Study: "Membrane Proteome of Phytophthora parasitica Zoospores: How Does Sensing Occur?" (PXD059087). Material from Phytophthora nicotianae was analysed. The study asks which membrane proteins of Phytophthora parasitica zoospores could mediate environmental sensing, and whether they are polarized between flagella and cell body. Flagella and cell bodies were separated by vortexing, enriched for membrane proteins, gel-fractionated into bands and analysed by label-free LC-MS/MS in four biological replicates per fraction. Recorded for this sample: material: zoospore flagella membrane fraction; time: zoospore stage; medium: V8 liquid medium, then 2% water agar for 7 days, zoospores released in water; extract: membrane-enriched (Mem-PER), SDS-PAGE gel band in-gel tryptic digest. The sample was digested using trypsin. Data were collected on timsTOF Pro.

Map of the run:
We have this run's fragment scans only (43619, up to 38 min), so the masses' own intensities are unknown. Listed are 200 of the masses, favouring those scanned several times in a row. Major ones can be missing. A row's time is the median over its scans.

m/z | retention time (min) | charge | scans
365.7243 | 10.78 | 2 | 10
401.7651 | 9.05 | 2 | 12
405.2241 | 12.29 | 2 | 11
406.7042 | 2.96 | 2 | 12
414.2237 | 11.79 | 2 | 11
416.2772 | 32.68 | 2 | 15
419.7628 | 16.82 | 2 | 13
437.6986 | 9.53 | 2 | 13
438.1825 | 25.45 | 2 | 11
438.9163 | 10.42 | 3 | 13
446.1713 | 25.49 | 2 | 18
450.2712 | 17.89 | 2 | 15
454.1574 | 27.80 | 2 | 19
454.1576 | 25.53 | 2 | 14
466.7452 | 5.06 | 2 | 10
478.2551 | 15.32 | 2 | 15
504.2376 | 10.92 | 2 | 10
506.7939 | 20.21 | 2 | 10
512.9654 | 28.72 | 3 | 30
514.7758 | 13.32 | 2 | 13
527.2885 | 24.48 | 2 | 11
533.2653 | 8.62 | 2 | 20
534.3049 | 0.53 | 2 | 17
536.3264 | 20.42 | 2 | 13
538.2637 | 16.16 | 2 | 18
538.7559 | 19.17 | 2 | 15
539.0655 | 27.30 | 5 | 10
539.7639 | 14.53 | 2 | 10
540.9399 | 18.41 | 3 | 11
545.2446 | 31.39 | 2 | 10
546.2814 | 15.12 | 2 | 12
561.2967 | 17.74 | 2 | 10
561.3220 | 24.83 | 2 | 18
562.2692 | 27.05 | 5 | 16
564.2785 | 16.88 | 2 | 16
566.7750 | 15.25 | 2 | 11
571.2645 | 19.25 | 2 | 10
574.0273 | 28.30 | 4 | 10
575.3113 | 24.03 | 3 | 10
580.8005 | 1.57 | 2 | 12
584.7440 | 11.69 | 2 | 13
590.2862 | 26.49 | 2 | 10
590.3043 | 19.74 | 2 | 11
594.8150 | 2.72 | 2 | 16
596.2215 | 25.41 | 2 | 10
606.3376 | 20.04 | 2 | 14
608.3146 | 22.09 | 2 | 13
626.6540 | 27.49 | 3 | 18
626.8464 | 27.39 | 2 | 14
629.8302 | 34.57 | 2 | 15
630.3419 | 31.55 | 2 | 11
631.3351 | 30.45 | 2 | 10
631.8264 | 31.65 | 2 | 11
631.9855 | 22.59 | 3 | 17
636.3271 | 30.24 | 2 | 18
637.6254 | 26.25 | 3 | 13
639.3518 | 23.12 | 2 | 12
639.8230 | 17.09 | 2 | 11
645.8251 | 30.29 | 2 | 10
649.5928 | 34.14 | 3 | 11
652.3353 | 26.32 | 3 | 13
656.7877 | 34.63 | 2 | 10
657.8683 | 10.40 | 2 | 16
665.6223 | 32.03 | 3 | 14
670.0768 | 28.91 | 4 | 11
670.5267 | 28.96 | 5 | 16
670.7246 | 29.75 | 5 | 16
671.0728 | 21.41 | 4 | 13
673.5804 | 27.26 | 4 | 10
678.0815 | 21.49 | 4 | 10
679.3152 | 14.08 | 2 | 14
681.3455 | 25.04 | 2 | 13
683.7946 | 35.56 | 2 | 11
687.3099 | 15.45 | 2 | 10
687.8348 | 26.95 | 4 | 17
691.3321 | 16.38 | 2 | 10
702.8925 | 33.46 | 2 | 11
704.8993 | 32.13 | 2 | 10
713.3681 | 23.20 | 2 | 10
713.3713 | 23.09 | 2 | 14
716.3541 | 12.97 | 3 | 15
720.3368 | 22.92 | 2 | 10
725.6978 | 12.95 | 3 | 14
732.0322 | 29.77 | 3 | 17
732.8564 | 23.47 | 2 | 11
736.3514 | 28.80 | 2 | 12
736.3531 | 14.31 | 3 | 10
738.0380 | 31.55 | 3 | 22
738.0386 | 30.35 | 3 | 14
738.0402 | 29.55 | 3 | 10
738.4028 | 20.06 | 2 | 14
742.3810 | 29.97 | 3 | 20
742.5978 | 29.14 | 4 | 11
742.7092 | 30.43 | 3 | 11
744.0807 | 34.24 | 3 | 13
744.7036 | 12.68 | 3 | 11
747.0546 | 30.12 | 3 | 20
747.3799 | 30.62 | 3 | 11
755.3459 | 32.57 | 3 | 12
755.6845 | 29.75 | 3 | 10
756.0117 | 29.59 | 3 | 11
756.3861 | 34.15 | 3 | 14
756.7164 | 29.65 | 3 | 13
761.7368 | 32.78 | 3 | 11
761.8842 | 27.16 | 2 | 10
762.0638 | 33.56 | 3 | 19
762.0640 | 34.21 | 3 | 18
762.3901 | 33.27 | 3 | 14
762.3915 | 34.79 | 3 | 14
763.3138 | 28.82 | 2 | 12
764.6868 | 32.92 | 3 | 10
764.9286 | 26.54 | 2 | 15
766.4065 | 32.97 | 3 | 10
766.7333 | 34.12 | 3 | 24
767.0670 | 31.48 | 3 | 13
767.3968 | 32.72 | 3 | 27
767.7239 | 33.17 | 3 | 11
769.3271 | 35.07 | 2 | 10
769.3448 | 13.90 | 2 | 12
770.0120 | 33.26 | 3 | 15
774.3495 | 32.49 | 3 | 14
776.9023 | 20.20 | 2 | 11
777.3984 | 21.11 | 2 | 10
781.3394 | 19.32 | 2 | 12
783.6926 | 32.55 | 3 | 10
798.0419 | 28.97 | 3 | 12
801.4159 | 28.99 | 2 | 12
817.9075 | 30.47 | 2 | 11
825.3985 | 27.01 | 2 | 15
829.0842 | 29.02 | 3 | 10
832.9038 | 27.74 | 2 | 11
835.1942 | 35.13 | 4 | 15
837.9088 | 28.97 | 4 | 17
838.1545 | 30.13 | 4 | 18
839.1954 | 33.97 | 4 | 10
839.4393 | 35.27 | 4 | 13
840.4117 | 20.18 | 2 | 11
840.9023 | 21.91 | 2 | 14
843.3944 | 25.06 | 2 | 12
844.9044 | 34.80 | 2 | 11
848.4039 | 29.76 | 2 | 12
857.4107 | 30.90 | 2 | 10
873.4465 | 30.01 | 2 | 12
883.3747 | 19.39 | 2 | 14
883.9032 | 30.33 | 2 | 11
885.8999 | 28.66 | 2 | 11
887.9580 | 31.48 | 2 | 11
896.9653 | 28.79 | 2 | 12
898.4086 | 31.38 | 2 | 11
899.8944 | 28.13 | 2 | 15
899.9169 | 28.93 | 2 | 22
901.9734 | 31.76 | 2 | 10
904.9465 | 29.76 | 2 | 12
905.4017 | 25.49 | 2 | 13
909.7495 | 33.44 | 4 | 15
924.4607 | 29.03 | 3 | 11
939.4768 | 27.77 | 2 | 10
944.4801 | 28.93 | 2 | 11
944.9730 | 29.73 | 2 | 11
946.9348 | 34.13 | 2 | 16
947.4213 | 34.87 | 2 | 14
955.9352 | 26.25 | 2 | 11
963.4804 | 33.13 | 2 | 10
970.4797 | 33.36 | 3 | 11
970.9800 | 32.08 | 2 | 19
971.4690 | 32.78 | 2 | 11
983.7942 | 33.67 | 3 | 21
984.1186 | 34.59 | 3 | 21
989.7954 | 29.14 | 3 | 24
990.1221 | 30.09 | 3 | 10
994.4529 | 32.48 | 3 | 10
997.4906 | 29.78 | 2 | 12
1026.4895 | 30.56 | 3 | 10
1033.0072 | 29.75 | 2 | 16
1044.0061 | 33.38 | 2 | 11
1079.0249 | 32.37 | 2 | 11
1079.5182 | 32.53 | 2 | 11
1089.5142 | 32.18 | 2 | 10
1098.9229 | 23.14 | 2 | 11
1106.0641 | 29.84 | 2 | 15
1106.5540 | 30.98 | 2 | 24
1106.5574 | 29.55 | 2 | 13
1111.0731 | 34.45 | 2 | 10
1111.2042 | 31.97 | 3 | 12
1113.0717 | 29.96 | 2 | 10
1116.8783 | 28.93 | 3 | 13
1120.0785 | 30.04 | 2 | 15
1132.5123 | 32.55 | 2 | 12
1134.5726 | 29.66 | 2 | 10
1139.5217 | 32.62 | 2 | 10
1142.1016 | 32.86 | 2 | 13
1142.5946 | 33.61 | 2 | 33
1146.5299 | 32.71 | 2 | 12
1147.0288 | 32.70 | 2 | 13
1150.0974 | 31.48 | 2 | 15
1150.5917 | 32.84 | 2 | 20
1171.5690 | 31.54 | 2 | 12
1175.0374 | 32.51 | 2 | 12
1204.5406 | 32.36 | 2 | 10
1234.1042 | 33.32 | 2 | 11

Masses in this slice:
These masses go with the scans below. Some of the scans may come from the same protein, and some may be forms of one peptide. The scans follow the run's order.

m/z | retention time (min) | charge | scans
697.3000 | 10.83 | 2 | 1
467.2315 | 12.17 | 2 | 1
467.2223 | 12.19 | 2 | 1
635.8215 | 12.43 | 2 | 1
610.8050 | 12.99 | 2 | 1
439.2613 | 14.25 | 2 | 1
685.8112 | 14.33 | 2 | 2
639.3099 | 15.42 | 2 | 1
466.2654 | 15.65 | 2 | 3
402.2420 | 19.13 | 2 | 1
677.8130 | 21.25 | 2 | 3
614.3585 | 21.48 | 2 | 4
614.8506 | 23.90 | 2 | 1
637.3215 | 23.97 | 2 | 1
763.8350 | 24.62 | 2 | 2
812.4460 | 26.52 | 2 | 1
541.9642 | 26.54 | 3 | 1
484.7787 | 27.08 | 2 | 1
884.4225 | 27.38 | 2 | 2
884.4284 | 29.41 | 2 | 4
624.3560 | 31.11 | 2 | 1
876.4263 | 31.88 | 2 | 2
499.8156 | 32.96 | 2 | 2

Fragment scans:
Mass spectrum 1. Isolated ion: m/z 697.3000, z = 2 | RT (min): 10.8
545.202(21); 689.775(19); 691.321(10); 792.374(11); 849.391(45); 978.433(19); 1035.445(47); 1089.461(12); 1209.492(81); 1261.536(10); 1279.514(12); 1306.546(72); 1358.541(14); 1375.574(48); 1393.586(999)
Assignments: none made
Suggested sequence: no reliable match

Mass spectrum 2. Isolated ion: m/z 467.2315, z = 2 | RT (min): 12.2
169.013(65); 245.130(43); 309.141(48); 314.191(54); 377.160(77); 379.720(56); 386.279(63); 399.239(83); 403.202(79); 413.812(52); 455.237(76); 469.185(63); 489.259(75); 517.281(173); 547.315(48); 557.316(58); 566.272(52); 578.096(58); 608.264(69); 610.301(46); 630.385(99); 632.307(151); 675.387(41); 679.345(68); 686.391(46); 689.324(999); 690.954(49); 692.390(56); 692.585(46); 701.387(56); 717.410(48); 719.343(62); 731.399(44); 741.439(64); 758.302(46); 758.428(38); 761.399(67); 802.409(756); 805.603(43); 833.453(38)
Assignments:
689.324: y7
802.409: y8
517.281: y5
632.307: y6
245.130: b2
Suggested sequence: MLGDDGAVR
Probability: 98%
Protein: Transmembrane protein (AM587_10013633, A0A0W8BZE1)

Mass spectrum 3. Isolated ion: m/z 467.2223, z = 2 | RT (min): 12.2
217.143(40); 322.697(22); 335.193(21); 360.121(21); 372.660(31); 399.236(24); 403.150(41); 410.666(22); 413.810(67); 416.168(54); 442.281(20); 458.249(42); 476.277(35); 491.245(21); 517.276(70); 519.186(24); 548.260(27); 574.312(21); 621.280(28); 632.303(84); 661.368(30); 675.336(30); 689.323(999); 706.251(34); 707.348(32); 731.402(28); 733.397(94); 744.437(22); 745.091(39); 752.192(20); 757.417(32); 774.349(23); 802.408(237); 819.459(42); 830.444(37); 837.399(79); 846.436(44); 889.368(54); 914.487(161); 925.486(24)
The same precursor as scan 2 and at about the same time. The peaks in common include that scan's y5, y6, y7 and y8.
Assignments:
689.323: y7
802.408: y8
632.303: y6
517.276: y5
Suggested sequence: MLGDDGAVR
Probability: 85%
Protein: Transmembrane protein (AM587_10013633, A0A0W8BZE1)

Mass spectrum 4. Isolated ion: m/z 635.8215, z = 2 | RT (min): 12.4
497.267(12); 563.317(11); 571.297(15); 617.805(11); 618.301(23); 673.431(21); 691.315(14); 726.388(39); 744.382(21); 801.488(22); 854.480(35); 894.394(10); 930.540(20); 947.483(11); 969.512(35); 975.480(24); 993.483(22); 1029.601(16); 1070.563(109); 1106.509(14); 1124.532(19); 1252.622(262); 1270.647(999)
Assignments:
1070.563: y9
726.388: y6
969.512: y8
854.480: y7
975.480: b9-18
993.483: b9
1124.532: b10
571.297: y10^2+
1106.509: b10-18
563.317: y5
Suggested sequence: EATDKYIATMK
Probability: 99%
Protein: ATP synthase (E/31 kDa) subunit (L914_10151, W2IVP1)

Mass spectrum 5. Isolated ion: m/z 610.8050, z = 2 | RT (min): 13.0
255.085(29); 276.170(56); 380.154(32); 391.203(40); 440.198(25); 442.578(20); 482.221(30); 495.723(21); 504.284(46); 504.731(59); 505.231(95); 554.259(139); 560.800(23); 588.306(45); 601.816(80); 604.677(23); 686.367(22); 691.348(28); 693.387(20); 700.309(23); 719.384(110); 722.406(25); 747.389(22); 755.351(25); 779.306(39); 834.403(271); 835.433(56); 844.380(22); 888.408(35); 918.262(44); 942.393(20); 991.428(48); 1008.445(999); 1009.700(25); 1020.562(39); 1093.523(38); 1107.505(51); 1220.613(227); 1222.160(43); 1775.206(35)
Assignments:
1008.445: y8
834.403: y7
1220.613: precursor
554.259: y9^2+
719.384: y6
504.731: y8^2+
276.170: y2
1107.505: y9
991.428: y8-17
504.284: y4
588.306: y5-17
391.203: y3
700.309: b6-17
495.723: y8-18^2+
Suggested sequence: IVC[+71.0371]DNTLDTR
Probability: 90%
Protein: ATP synthase (E/31 kDa) subunit (L914_10151, W2IVP1)

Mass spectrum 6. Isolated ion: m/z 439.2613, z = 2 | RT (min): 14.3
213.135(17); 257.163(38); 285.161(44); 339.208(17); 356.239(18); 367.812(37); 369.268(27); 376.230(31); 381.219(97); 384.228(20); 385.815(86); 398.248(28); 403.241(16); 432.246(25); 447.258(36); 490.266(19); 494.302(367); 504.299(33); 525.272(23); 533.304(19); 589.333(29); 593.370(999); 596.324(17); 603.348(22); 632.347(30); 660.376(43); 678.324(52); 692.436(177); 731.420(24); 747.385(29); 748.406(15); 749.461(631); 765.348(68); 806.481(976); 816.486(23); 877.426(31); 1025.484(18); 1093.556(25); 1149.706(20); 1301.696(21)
Assignments:
593.370: y5
806.481: y8
749.461: y7
494.302: y4
692.436: y6
381.219: y3
285.161: b4
660.376: b7
257.163: a4
731.420: b8
384.228: b5
Suggested sequence: AGGVVLYAK
Probability: 99%
Protein: ATP synthase (E/31 kDa) subunit (L914_10151, W2IVP1)

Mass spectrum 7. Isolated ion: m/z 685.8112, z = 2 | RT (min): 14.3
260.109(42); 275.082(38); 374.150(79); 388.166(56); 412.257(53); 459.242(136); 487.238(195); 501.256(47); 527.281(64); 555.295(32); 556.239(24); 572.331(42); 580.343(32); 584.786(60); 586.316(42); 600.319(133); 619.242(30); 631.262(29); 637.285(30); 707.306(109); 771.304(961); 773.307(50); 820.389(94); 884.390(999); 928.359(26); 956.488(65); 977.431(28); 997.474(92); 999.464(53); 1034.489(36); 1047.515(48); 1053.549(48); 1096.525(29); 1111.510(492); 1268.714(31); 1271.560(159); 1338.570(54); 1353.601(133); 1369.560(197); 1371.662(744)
Assignments:
884.390: y7
771.304: y6
1111.510: y9
487.238: b4
1271.560: y10
459.242: a4
600.319: b5
707.306: y6-64
820.389: y7-64
997.474: y8
374.150: b3
388.166: C[+57.0215]NI internal
1047.515: y9-64
260.109: b2
275.082: C[+57.0215]N internal
Suggested sequence: VC[+57.0215]NIISEC[+57.0215]M[+15.9949]TK
Probability: 99%
Protein: Dynein light chain (L914_21087, W2M4M1)

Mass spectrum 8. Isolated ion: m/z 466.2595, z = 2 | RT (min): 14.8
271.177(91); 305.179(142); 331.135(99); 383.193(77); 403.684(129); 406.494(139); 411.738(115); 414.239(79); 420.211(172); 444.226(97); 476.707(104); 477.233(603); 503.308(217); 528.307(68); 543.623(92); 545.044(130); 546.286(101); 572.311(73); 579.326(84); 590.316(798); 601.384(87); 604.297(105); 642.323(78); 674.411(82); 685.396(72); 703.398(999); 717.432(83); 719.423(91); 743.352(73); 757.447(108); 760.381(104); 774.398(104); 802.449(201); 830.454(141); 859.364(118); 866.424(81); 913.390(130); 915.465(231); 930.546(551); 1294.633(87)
Assignments:
703.398: y7
590.316: y6
477.233: y5
420.211: y4
305.179: y3
572.311: y6-18
685.396: y7-18
Suggested sequence: EVLLGDTGK
Probability: 99%
Protein: Transmembrane protein (AM587_10013633, A0A0W8BZE1)

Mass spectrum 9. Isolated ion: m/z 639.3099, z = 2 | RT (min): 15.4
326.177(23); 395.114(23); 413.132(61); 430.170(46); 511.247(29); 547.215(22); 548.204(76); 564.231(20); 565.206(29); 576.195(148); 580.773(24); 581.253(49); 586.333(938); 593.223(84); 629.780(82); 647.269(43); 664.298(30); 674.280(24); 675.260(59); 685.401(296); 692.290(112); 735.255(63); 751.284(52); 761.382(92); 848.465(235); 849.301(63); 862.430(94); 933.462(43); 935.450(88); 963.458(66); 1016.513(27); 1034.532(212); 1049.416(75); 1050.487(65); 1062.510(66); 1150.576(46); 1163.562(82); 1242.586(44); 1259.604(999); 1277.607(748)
Assignments:
586.333: y5
685.401: y6
848.465: y7
1034.532: y9
576.195: b5-17
692.290: b6
593.223: b5
413.132: b4-17
675.260: b6-17
664.298: a6
1016.513: y9-18
674.280: b6-18
Suggested sequence: QDGEYVPINSR
Probability: 90%
Protein: Thioredoxin (L914_10029, W2IW10)

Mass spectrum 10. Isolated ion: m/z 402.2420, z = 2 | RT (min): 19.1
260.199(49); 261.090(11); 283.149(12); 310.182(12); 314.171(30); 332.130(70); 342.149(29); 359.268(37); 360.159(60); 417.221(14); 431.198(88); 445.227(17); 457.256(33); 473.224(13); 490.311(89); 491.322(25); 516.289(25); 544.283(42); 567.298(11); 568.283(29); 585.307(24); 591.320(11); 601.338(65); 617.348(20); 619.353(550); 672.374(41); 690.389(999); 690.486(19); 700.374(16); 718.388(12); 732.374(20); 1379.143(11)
Assignments:
690.389: y6
619.353: y5
490.311: y4
431.198: AEMV internal
332.130: AEM internal
601.338: y5-18
360.159: EMV internal
260.199: y2
544.283: b5
672.374: y6-18
359.268: y3
314.171: b3
342.149: EMV-18 internal
516.289: a5
310.182: y5^2+
261.090: EM internal
Suggested sequence: LAEMVLK
Probability: 95%
Protein: ATP synthase (E/31 kDa) subunit (L914_10151, W2IVP1)

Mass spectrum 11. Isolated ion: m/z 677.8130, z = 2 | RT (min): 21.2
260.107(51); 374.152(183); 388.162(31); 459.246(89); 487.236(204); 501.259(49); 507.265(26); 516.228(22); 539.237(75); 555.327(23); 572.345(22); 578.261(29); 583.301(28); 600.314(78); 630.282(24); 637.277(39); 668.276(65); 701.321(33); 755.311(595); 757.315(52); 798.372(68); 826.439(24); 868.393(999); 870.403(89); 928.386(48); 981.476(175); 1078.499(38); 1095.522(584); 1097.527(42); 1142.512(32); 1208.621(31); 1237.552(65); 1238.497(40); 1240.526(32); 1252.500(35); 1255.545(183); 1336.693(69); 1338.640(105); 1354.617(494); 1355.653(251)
Relative to scan 7, the neutral mass is about 16.00 Da lighter. Shared peaks include that scan's b2, b3, b4 and b5. Moved by the same mass: that scan's y6 to 755.311, y7 to 868.393, y8 to 981.476, y9 to 1095.522, y10 to 1255.545.
Assignments:
868.393: y7
755.311: y6
1095.522: y9
1354.617: precursor
487.236: b4
374.152: b3
1255.545: y10
981.476: y8
600.314: b5
539.237: y4
798.372: b7-18
668.276: y5
1237.552: y10-18
260.107: b2
1078.499: y9-17
583.301: b5-17
Suggested sequence: VC[+57.0215]NIISEC[+57.0215]MTK
Probability: 99%
Protein: Dynein light chain (L914_21087, W2M4M1)

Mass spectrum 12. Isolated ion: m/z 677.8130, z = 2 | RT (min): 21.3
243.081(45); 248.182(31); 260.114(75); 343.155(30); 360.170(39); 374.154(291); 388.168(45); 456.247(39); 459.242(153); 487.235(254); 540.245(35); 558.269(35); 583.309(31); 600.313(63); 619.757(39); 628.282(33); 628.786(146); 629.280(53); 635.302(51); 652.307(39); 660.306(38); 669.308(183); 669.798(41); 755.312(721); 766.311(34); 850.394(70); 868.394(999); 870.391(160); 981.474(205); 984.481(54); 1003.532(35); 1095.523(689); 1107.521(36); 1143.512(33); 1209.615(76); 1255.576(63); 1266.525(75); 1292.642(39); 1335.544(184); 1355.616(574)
The same precursor as scan 11 and at about the same time. Shared peaks include that scan's b3, b4, b5, y6, y7, y8 and y9.
Assignments:
868.394: y7
755.312: y6
1095.523: y9
374.154: b3
487.235: b4
981.474: y8
669.308: precursor-17^2+
459.242: a4
850.394: y7-18
600.313: b5
388.168: C[+57.0215]NI internal
619.757: y10-17^2+
628.282: y10^2+
Suggested sequence: VC[+57.0215]NIISEC[+57.0215]MTK
Probability: 99%
Protein: Dynein light chain (L914_21087, W2M4M1)

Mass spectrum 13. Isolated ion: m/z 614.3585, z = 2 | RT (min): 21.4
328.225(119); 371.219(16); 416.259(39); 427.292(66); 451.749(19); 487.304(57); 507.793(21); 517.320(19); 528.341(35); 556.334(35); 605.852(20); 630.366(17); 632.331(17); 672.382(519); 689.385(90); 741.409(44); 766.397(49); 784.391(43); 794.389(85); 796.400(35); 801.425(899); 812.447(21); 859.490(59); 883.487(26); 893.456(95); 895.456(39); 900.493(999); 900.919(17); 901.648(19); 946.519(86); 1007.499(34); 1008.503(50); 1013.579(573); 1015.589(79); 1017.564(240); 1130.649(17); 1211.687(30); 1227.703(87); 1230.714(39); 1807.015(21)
Assignments:
900.493: y8
801.425: y7
1013.579: y9
672.382: y6
328.225: b3
1227.703: precursor
427.292: b4
487.304: y4
741.409: b7
784.391: y7-17
416.259: y3
556.334: b5
528.341: a5
812.447: b8
605.852: precursor-17^2+
Suggested sequence: TLIVEGQAQLR
Probability: 99%
Protein: ATP synthase (E/31 kDa) subunit (L914_10151, W2IVP1)

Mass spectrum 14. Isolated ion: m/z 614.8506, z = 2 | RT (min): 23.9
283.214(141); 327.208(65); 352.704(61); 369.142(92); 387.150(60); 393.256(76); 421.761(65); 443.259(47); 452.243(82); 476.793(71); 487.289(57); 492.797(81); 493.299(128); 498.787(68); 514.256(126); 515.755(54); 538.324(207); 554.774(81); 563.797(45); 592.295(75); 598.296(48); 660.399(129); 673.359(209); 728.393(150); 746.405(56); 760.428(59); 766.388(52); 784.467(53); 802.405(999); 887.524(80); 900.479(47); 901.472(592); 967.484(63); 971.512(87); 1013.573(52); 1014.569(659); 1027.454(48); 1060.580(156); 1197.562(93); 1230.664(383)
Compared with scan 13, this peptide measures about 0.98 Da heavier. Moved by the same mass: scan 13's y6 to 673.359, y7 to 802.405, y8 to 901.472, y9 to 1014.569.
Assignments:
802.405: y7
1014.569: y9
901.472: y8
673.359: y6
538.324: b5-18
498.787: y9-18^2+
387.150: EGQ[+0.9840]A internal
487.289: y4
Suggested sequence: TLIVEGQ[+0.9840]AQLR
Probability: 75%
Also possible: TLIVEGQAQ[+0.9840]LR (20%)
The fragments leave the site open.
Protein: ATP synthase (E/31 kDa) subunit (L914_10151, W2IVP1)

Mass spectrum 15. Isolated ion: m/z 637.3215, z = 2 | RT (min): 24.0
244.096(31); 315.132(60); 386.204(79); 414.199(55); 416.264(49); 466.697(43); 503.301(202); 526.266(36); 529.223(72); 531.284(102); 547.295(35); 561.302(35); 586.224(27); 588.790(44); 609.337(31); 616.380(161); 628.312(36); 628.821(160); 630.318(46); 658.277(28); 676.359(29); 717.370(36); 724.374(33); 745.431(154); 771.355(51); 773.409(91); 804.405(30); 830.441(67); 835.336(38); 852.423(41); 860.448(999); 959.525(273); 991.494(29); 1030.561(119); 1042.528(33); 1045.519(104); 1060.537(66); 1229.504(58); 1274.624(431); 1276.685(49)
Assignments:
860.448: y8
959.525: y9
503.301: y5
616.380: y6
628.821: precursor-17^2+
745.431: y7
1030.561: y10
386.204: a5
529.223: b6
315.132: b4
414.199: b5
771.355: b8
416.264: y4
628.312: precursor-18^2+
244.096: b3
658.277: b7
Suggested sequence: GGEAVDELSGAIR
Probability: 99%
Protein: Thioredoxin (L914_10029, W2IW10)

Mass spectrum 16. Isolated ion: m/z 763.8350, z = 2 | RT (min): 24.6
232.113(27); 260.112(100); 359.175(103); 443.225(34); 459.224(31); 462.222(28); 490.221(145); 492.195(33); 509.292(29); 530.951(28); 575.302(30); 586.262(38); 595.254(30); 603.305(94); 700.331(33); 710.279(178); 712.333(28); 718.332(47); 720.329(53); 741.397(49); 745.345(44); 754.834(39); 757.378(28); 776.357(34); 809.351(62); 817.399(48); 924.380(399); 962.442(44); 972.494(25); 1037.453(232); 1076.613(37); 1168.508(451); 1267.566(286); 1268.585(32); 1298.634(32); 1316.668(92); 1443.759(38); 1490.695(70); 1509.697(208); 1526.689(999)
Assignments:
1168.508: y10
924.380: y8
1267.566: y11
1037.453: y9
710.279: y6
490.221: b4
359.175: b3
260.112: b2
603.305: b5
809.351: y7
817.399: b7
718.332: b6
754.834: precursor-18^2+
700.331: b6-18
595.254: y5
462.222: a4
232.113: a2
Suggested sequence: C[+57.0215]VVMLDVDSC[+57.0215]NSK
Probability: 99%
Protein: Transmembrane protein (AM587_10013633, A0A0W8BZE1)

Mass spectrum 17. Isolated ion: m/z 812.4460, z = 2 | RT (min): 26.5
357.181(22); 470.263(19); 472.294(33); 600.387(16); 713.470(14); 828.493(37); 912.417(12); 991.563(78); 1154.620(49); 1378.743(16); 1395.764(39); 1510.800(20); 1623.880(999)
Assignments:
1623.880: precursor
991.563: y8
1154.620: y9
1395.764: y11
828.493: y7
472.294: y4
357.181: b3
1510.800: y12
470.263: b4
600.387: y5
1378.743: y11-17
713.470: y6
Suggested sequence: LDQIYYDLKPTVR
Probability: 99%
Protein: ATP synthase (E/31 kDa) subunit (L914_10151, W2IVP1)

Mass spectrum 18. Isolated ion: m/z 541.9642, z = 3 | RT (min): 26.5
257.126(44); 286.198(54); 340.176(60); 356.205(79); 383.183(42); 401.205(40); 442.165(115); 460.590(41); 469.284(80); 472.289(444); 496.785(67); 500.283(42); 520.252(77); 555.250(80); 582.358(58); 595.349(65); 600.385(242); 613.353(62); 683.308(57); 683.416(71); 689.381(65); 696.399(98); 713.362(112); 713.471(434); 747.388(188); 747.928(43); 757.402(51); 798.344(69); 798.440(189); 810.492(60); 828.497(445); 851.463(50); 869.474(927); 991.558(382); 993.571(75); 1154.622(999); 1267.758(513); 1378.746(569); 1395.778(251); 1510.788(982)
The same neutral mass as scan 17, in a different charge state and at about the same time. Shared peaks include scan 17's y4, y5, y6, y7, y8, y9, y11 and y12.
Assignments:
1154.622: y9
1510.788: y12
1378.746: y11-17
828.497: y7
472.289: y4
713.471: y6
991.558: y8
1395.778: y11
600.385: y5
747.388: y12-17^2+
442.165: YYD internal
555.250: IYYD internal
689.381: y11-18^2+
810.492: y7-18
Suggested sequence: LDQIYYDLKPTVR
Probability: 99%
Protein: ATP synthase (E/31 kDa) subunit (L914_10151, W2IVP1)

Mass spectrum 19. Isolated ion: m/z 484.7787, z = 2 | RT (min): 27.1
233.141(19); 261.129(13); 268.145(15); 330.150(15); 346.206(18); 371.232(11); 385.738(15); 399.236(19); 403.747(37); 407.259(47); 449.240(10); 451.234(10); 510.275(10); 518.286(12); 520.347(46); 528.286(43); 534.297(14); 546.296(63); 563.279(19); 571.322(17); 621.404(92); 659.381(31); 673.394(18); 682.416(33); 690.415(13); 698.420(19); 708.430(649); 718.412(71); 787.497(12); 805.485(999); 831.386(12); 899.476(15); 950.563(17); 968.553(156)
Assignments:
805.485: y7
708.430: y6
968.553: precursor
621.404: y5
546.296: PSTIF internal
407.259: y3
520.347: y4
659.381: PSTIFL internal
346.206: y6-17^2+
330.150: b3-18
690.415: y6-18
449.240: STIF internal
Suggested sequence: YPSTIFLK
Probability: 99%
Protein: Thioredoxin (L914_10029, W2IW10)

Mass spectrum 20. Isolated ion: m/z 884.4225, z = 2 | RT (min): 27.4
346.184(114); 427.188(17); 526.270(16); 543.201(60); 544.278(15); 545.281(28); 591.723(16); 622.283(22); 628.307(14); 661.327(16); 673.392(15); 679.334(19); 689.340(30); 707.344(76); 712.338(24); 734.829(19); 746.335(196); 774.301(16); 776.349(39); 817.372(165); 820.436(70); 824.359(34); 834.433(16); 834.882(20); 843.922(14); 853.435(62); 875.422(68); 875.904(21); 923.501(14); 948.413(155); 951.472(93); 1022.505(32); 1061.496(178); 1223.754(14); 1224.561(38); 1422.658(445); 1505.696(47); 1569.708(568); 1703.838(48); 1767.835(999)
Assignments:
1767.835: precursor
1569.708: y13
1422.658: y12
746.335: y6
1061.496: y9
817.372: y7
948.413: y8
346.184: b3
951.472: b8
707.344: b6
820.436: b7
875.422: precursor-18^2+
1505.696: y13-64
776.349: y13-18^2+
1224.561: y10
1022.505: b9
689.340: b6-18
875.904: precursor-17^2+
834.882: y14^2+
526.270: b5-18
544.278: b5
Suggested sequence: VVM[+15.9949]PTYIMAPTEDER
Probability: 99%
Protein: Dynein light chain (L914_21087, W2M4M1)

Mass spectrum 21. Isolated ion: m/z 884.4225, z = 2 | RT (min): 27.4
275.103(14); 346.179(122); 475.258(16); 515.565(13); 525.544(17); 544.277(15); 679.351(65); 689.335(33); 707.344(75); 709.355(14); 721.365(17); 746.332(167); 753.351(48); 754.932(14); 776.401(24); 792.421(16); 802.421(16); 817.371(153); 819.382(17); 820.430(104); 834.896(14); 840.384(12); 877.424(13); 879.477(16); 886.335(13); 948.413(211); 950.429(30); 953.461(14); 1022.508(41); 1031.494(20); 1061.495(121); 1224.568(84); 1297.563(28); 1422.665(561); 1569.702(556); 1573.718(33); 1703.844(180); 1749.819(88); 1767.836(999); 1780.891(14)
Same precursor as scan 20 and at about the same time. Recurring here: scan 20's y6, y7, y8, y9, y10, y12, y13 and y14^2+.
Assignments:
1767.836: precursor
1422.665: y12
1569.702: y13
948.413: y8
746.332: y6
817.371: y7
346.179: b3
1061.495: y9
820.430: b7
1224.568: y10
707.344: b6
679.351: a6
1022.508: b9
689.335: b6-18
475.258: PTYI internal
802.421: b7-18
544.277: b5
834.896: y14^2+
Suggested sequence: VVM[+15.9949]PTYIMAPTEDER
Probability: 99%
Protein: Dynein light chain (L914_21087, W2M4M1)

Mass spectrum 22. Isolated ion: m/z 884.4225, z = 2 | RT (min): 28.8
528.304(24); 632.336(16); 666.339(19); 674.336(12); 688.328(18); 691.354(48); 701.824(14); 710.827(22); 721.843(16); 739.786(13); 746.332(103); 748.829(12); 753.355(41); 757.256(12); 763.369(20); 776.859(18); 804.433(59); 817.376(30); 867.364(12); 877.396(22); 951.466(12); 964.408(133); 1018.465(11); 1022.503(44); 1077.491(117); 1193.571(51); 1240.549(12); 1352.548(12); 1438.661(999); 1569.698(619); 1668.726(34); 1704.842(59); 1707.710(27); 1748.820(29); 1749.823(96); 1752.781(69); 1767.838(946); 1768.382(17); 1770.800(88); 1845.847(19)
The same precursor as scan 20. A modification may sit on another residue here, which would move the fragments between the two sites. Recurring here: that scan's b8, b9, y6, y7 and y13.
Assignments:
1438.661: y12
1767.838: precursor
1569.698: y13
964.408: y8
1077.491: y9
746.332: y6
804.433: b7
691.354: b6
1022.503: b9
817.376: y7
710.827: y12-18^2+
1240.549: y10
951.466: b8
Suggested sequence: VVMPTYIM[+15.9949]APTEDER
Probability: 99%
Protein: Dynein light chain (L914_21087, W2M4M1)

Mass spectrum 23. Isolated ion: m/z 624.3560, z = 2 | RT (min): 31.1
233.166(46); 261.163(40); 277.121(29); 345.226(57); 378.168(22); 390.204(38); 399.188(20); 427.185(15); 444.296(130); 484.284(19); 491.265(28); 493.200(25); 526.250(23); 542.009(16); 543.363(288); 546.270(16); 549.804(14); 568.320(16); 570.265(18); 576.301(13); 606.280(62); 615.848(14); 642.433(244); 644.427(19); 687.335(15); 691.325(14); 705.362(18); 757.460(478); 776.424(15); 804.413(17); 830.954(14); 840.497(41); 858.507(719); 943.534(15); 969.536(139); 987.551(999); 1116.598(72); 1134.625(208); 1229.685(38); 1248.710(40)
Assignments:
987.551: y9
858.507: y8
757.460: y7
543.363: y5
642.433: y6
1134.625: y10
969.536: y9-18
444.296: y4
606.280: b5
345.226: y3
233.166: a2
840.497: y8-18
261.163: b2
390.204: b3
277.121: FE internal
378.168: FET internal
804.413: b7
776.424: a7
687.335: b6-18
615.848: precursor-17^2+
Suggested sequence: LFETDVVVAVR
Probability: 99%
Protein: ATP synthase (E/31 kDa) subunit (L914_10151, W2IVP1)

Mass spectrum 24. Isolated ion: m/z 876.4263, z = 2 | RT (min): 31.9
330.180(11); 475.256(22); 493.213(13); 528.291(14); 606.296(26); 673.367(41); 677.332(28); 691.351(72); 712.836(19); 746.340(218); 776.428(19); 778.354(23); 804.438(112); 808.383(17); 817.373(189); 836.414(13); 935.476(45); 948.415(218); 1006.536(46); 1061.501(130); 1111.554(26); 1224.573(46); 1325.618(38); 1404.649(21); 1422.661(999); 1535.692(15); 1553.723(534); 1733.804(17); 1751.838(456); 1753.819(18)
Compared with scan 20, the neutral mass is about 15.99 Da lighter. Recurring here: that scan's y6, y7, y8, y9, y10 and y12. Moved by the same mass: that scan's b5 to 528.291, b6 to 691.351, b7 to 804.438, b8 to 935.476, y13 to 1553.723.
Assignments:
1422.661: y12
1553.723: y13
1751.838: precursor
948.415: y8
746.340: y6
817.373: y7
1061.501: y9
804.438: b7
691.351: b6
1006.536: b9
1224.573: y10
935.476: b8
1325.618: y11
606.296: PTYIM internal
475.256: PTYI internal
1404.649: y12-18
1535.692: y13-18
528.291: b5
493.213: MPTY internal
330.180: b3
Suggested sequence: VVMPTYIMAPTEDER
Probability: 99%
Protein: Dynein light chain (L914_21087, W2M4M1)

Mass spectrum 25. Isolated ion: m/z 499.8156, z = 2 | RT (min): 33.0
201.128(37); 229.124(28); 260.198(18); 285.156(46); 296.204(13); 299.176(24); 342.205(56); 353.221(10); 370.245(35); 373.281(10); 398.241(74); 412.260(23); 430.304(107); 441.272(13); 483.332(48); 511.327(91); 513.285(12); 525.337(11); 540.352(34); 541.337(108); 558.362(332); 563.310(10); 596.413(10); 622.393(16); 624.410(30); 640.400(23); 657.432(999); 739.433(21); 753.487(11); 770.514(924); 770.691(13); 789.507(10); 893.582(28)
Assignments:
657.432: y6
770.514: y7
558.362: y5
541.337: y5-17
430.304: y4
398.241: IVQG internal
342.205: b3
285.156: VQG internal
640.400: y6-17
412.260: QGLI internal
739.433: b7
260.198: y2
441.272: b4
753.487: y7-17
373.281: y3
Suggested sequence: DLIVQGLIK
Probability: 99%
Protein: ATP synthase (E/31 kDa) subunit (L914_10151, W2IVP1)

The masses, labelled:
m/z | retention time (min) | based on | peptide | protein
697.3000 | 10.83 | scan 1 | unknown | -
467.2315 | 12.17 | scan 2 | MLGDDGAVR | Transmembrane protein (A0A0W8BZE1)
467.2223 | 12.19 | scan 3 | MLGDDGAVR | Transmembrane protein (A0A0W8BZE1)
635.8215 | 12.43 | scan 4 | EATDKYIATMK | ATP synthase (E/31 kDa) subunit (W2IVP1)
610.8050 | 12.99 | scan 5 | IVC[+71.0371]DNTLDTR | ATP synthase (E/31 kDa) subunit (W2IVP1)
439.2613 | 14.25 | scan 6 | AGGVVLYAK | ATP synthase (E/31 kDa) subunit (W2IVP1)
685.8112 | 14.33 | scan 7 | VC[+57.0215]NIISEC[+57.0215]M[+15.9949]TK | Dynein light chain (W2M4M1)
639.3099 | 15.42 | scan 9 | QDGEYVPINSR | Thioredoxin (W2IW10)
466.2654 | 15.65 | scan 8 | EVLLGDTGK | Transmembrane protein (A0A0W8BZE1)
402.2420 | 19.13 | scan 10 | LAEMVLK | ATP synthase (E/31 kDa) subunit (W2IVP1)
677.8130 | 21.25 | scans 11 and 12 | VC[+57.0215]NIISEC[+57.0215]MTK | Dynein light chain (W2M4M1)
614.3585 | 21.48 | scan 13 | TLIVEGQAQLR | ATP synthase (E/31 kDa) subunit (W2IVP1)
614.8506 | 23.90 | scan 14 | TLIVEGQ[+0.9840]AQLR (site uncertain) | ATP synthase (E/31 kDa) subunit (W2IVP1)
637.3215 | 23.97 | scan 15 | GGEAVDELSGAIR | Thioredoxin (W2IW10)
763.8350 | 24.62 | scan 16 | C[+57.0215]VVMLDVDSC[+57.0215]NSK | Transmembrane protein (A0A0W8BZE1)
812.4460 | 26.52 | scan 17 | LDQIYYDLKPTVR | ATP synthase (E/31 kDa) subunit (W2IVP1)
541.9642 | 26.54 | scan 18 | LDQIYYDLKPTVR | ATP synthase (E/31 kDa) subunit (W2IVP1)
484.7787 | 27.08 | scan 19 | YPSTIFLK | Thioredoxin (W2IW10)
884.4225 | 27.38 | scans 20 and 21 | VVM[+15.9949]PTYIMAPTEDER | Dynein light chain (W2M4M1)
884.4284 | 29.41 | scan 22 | VVMPTYIM[+15.9949]APTEDER | Dynein light chain (W2M4M1)
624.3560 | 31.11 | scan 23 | LFETDVVVAVR | ATP synthase (E/31 kDa) subunit (W2IVP1)
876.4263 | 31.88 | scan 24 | VVMPTYIMAPTEDER | Dynein light chain (W2M4M1)
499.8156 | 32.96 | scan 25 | DLIVQGLIK | ATP synthase (E/31 kDa) subunit (W2IVP1)

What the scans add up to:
- Scans 2, 3, 8 and 16: 3 peptides of Transmembrane protein (AM587_10013633, A0A0W8BZE1). These scans cover residues 145-157, 713-721 and 755-763 of its 891 residues.
- Scans 4, 5, 6, 10, 13, 14, 17, 18, 23 and 25: 8 peptides of ATP synthase (E/31 kDa) subunit (L914_10151, W2IVP1). These scans cover residues 91-101, 116-135, 141-158, 185-193 and 197-219 of its 226 residues.
- Scans 7, 11, 12, 20, 21, 22 and 24: 2 peptides of Dynein light chain (L914_21087, W2M4M1). These scans cover residues 17-31 and 37-47 of its 136 residues.
- Scans 9, 15 and 19: 3 peptides of Thioredoxin (L914_10029, W2IW10). These scans cover residues 55-65, 112-119 and 275-287 of its 307 residues.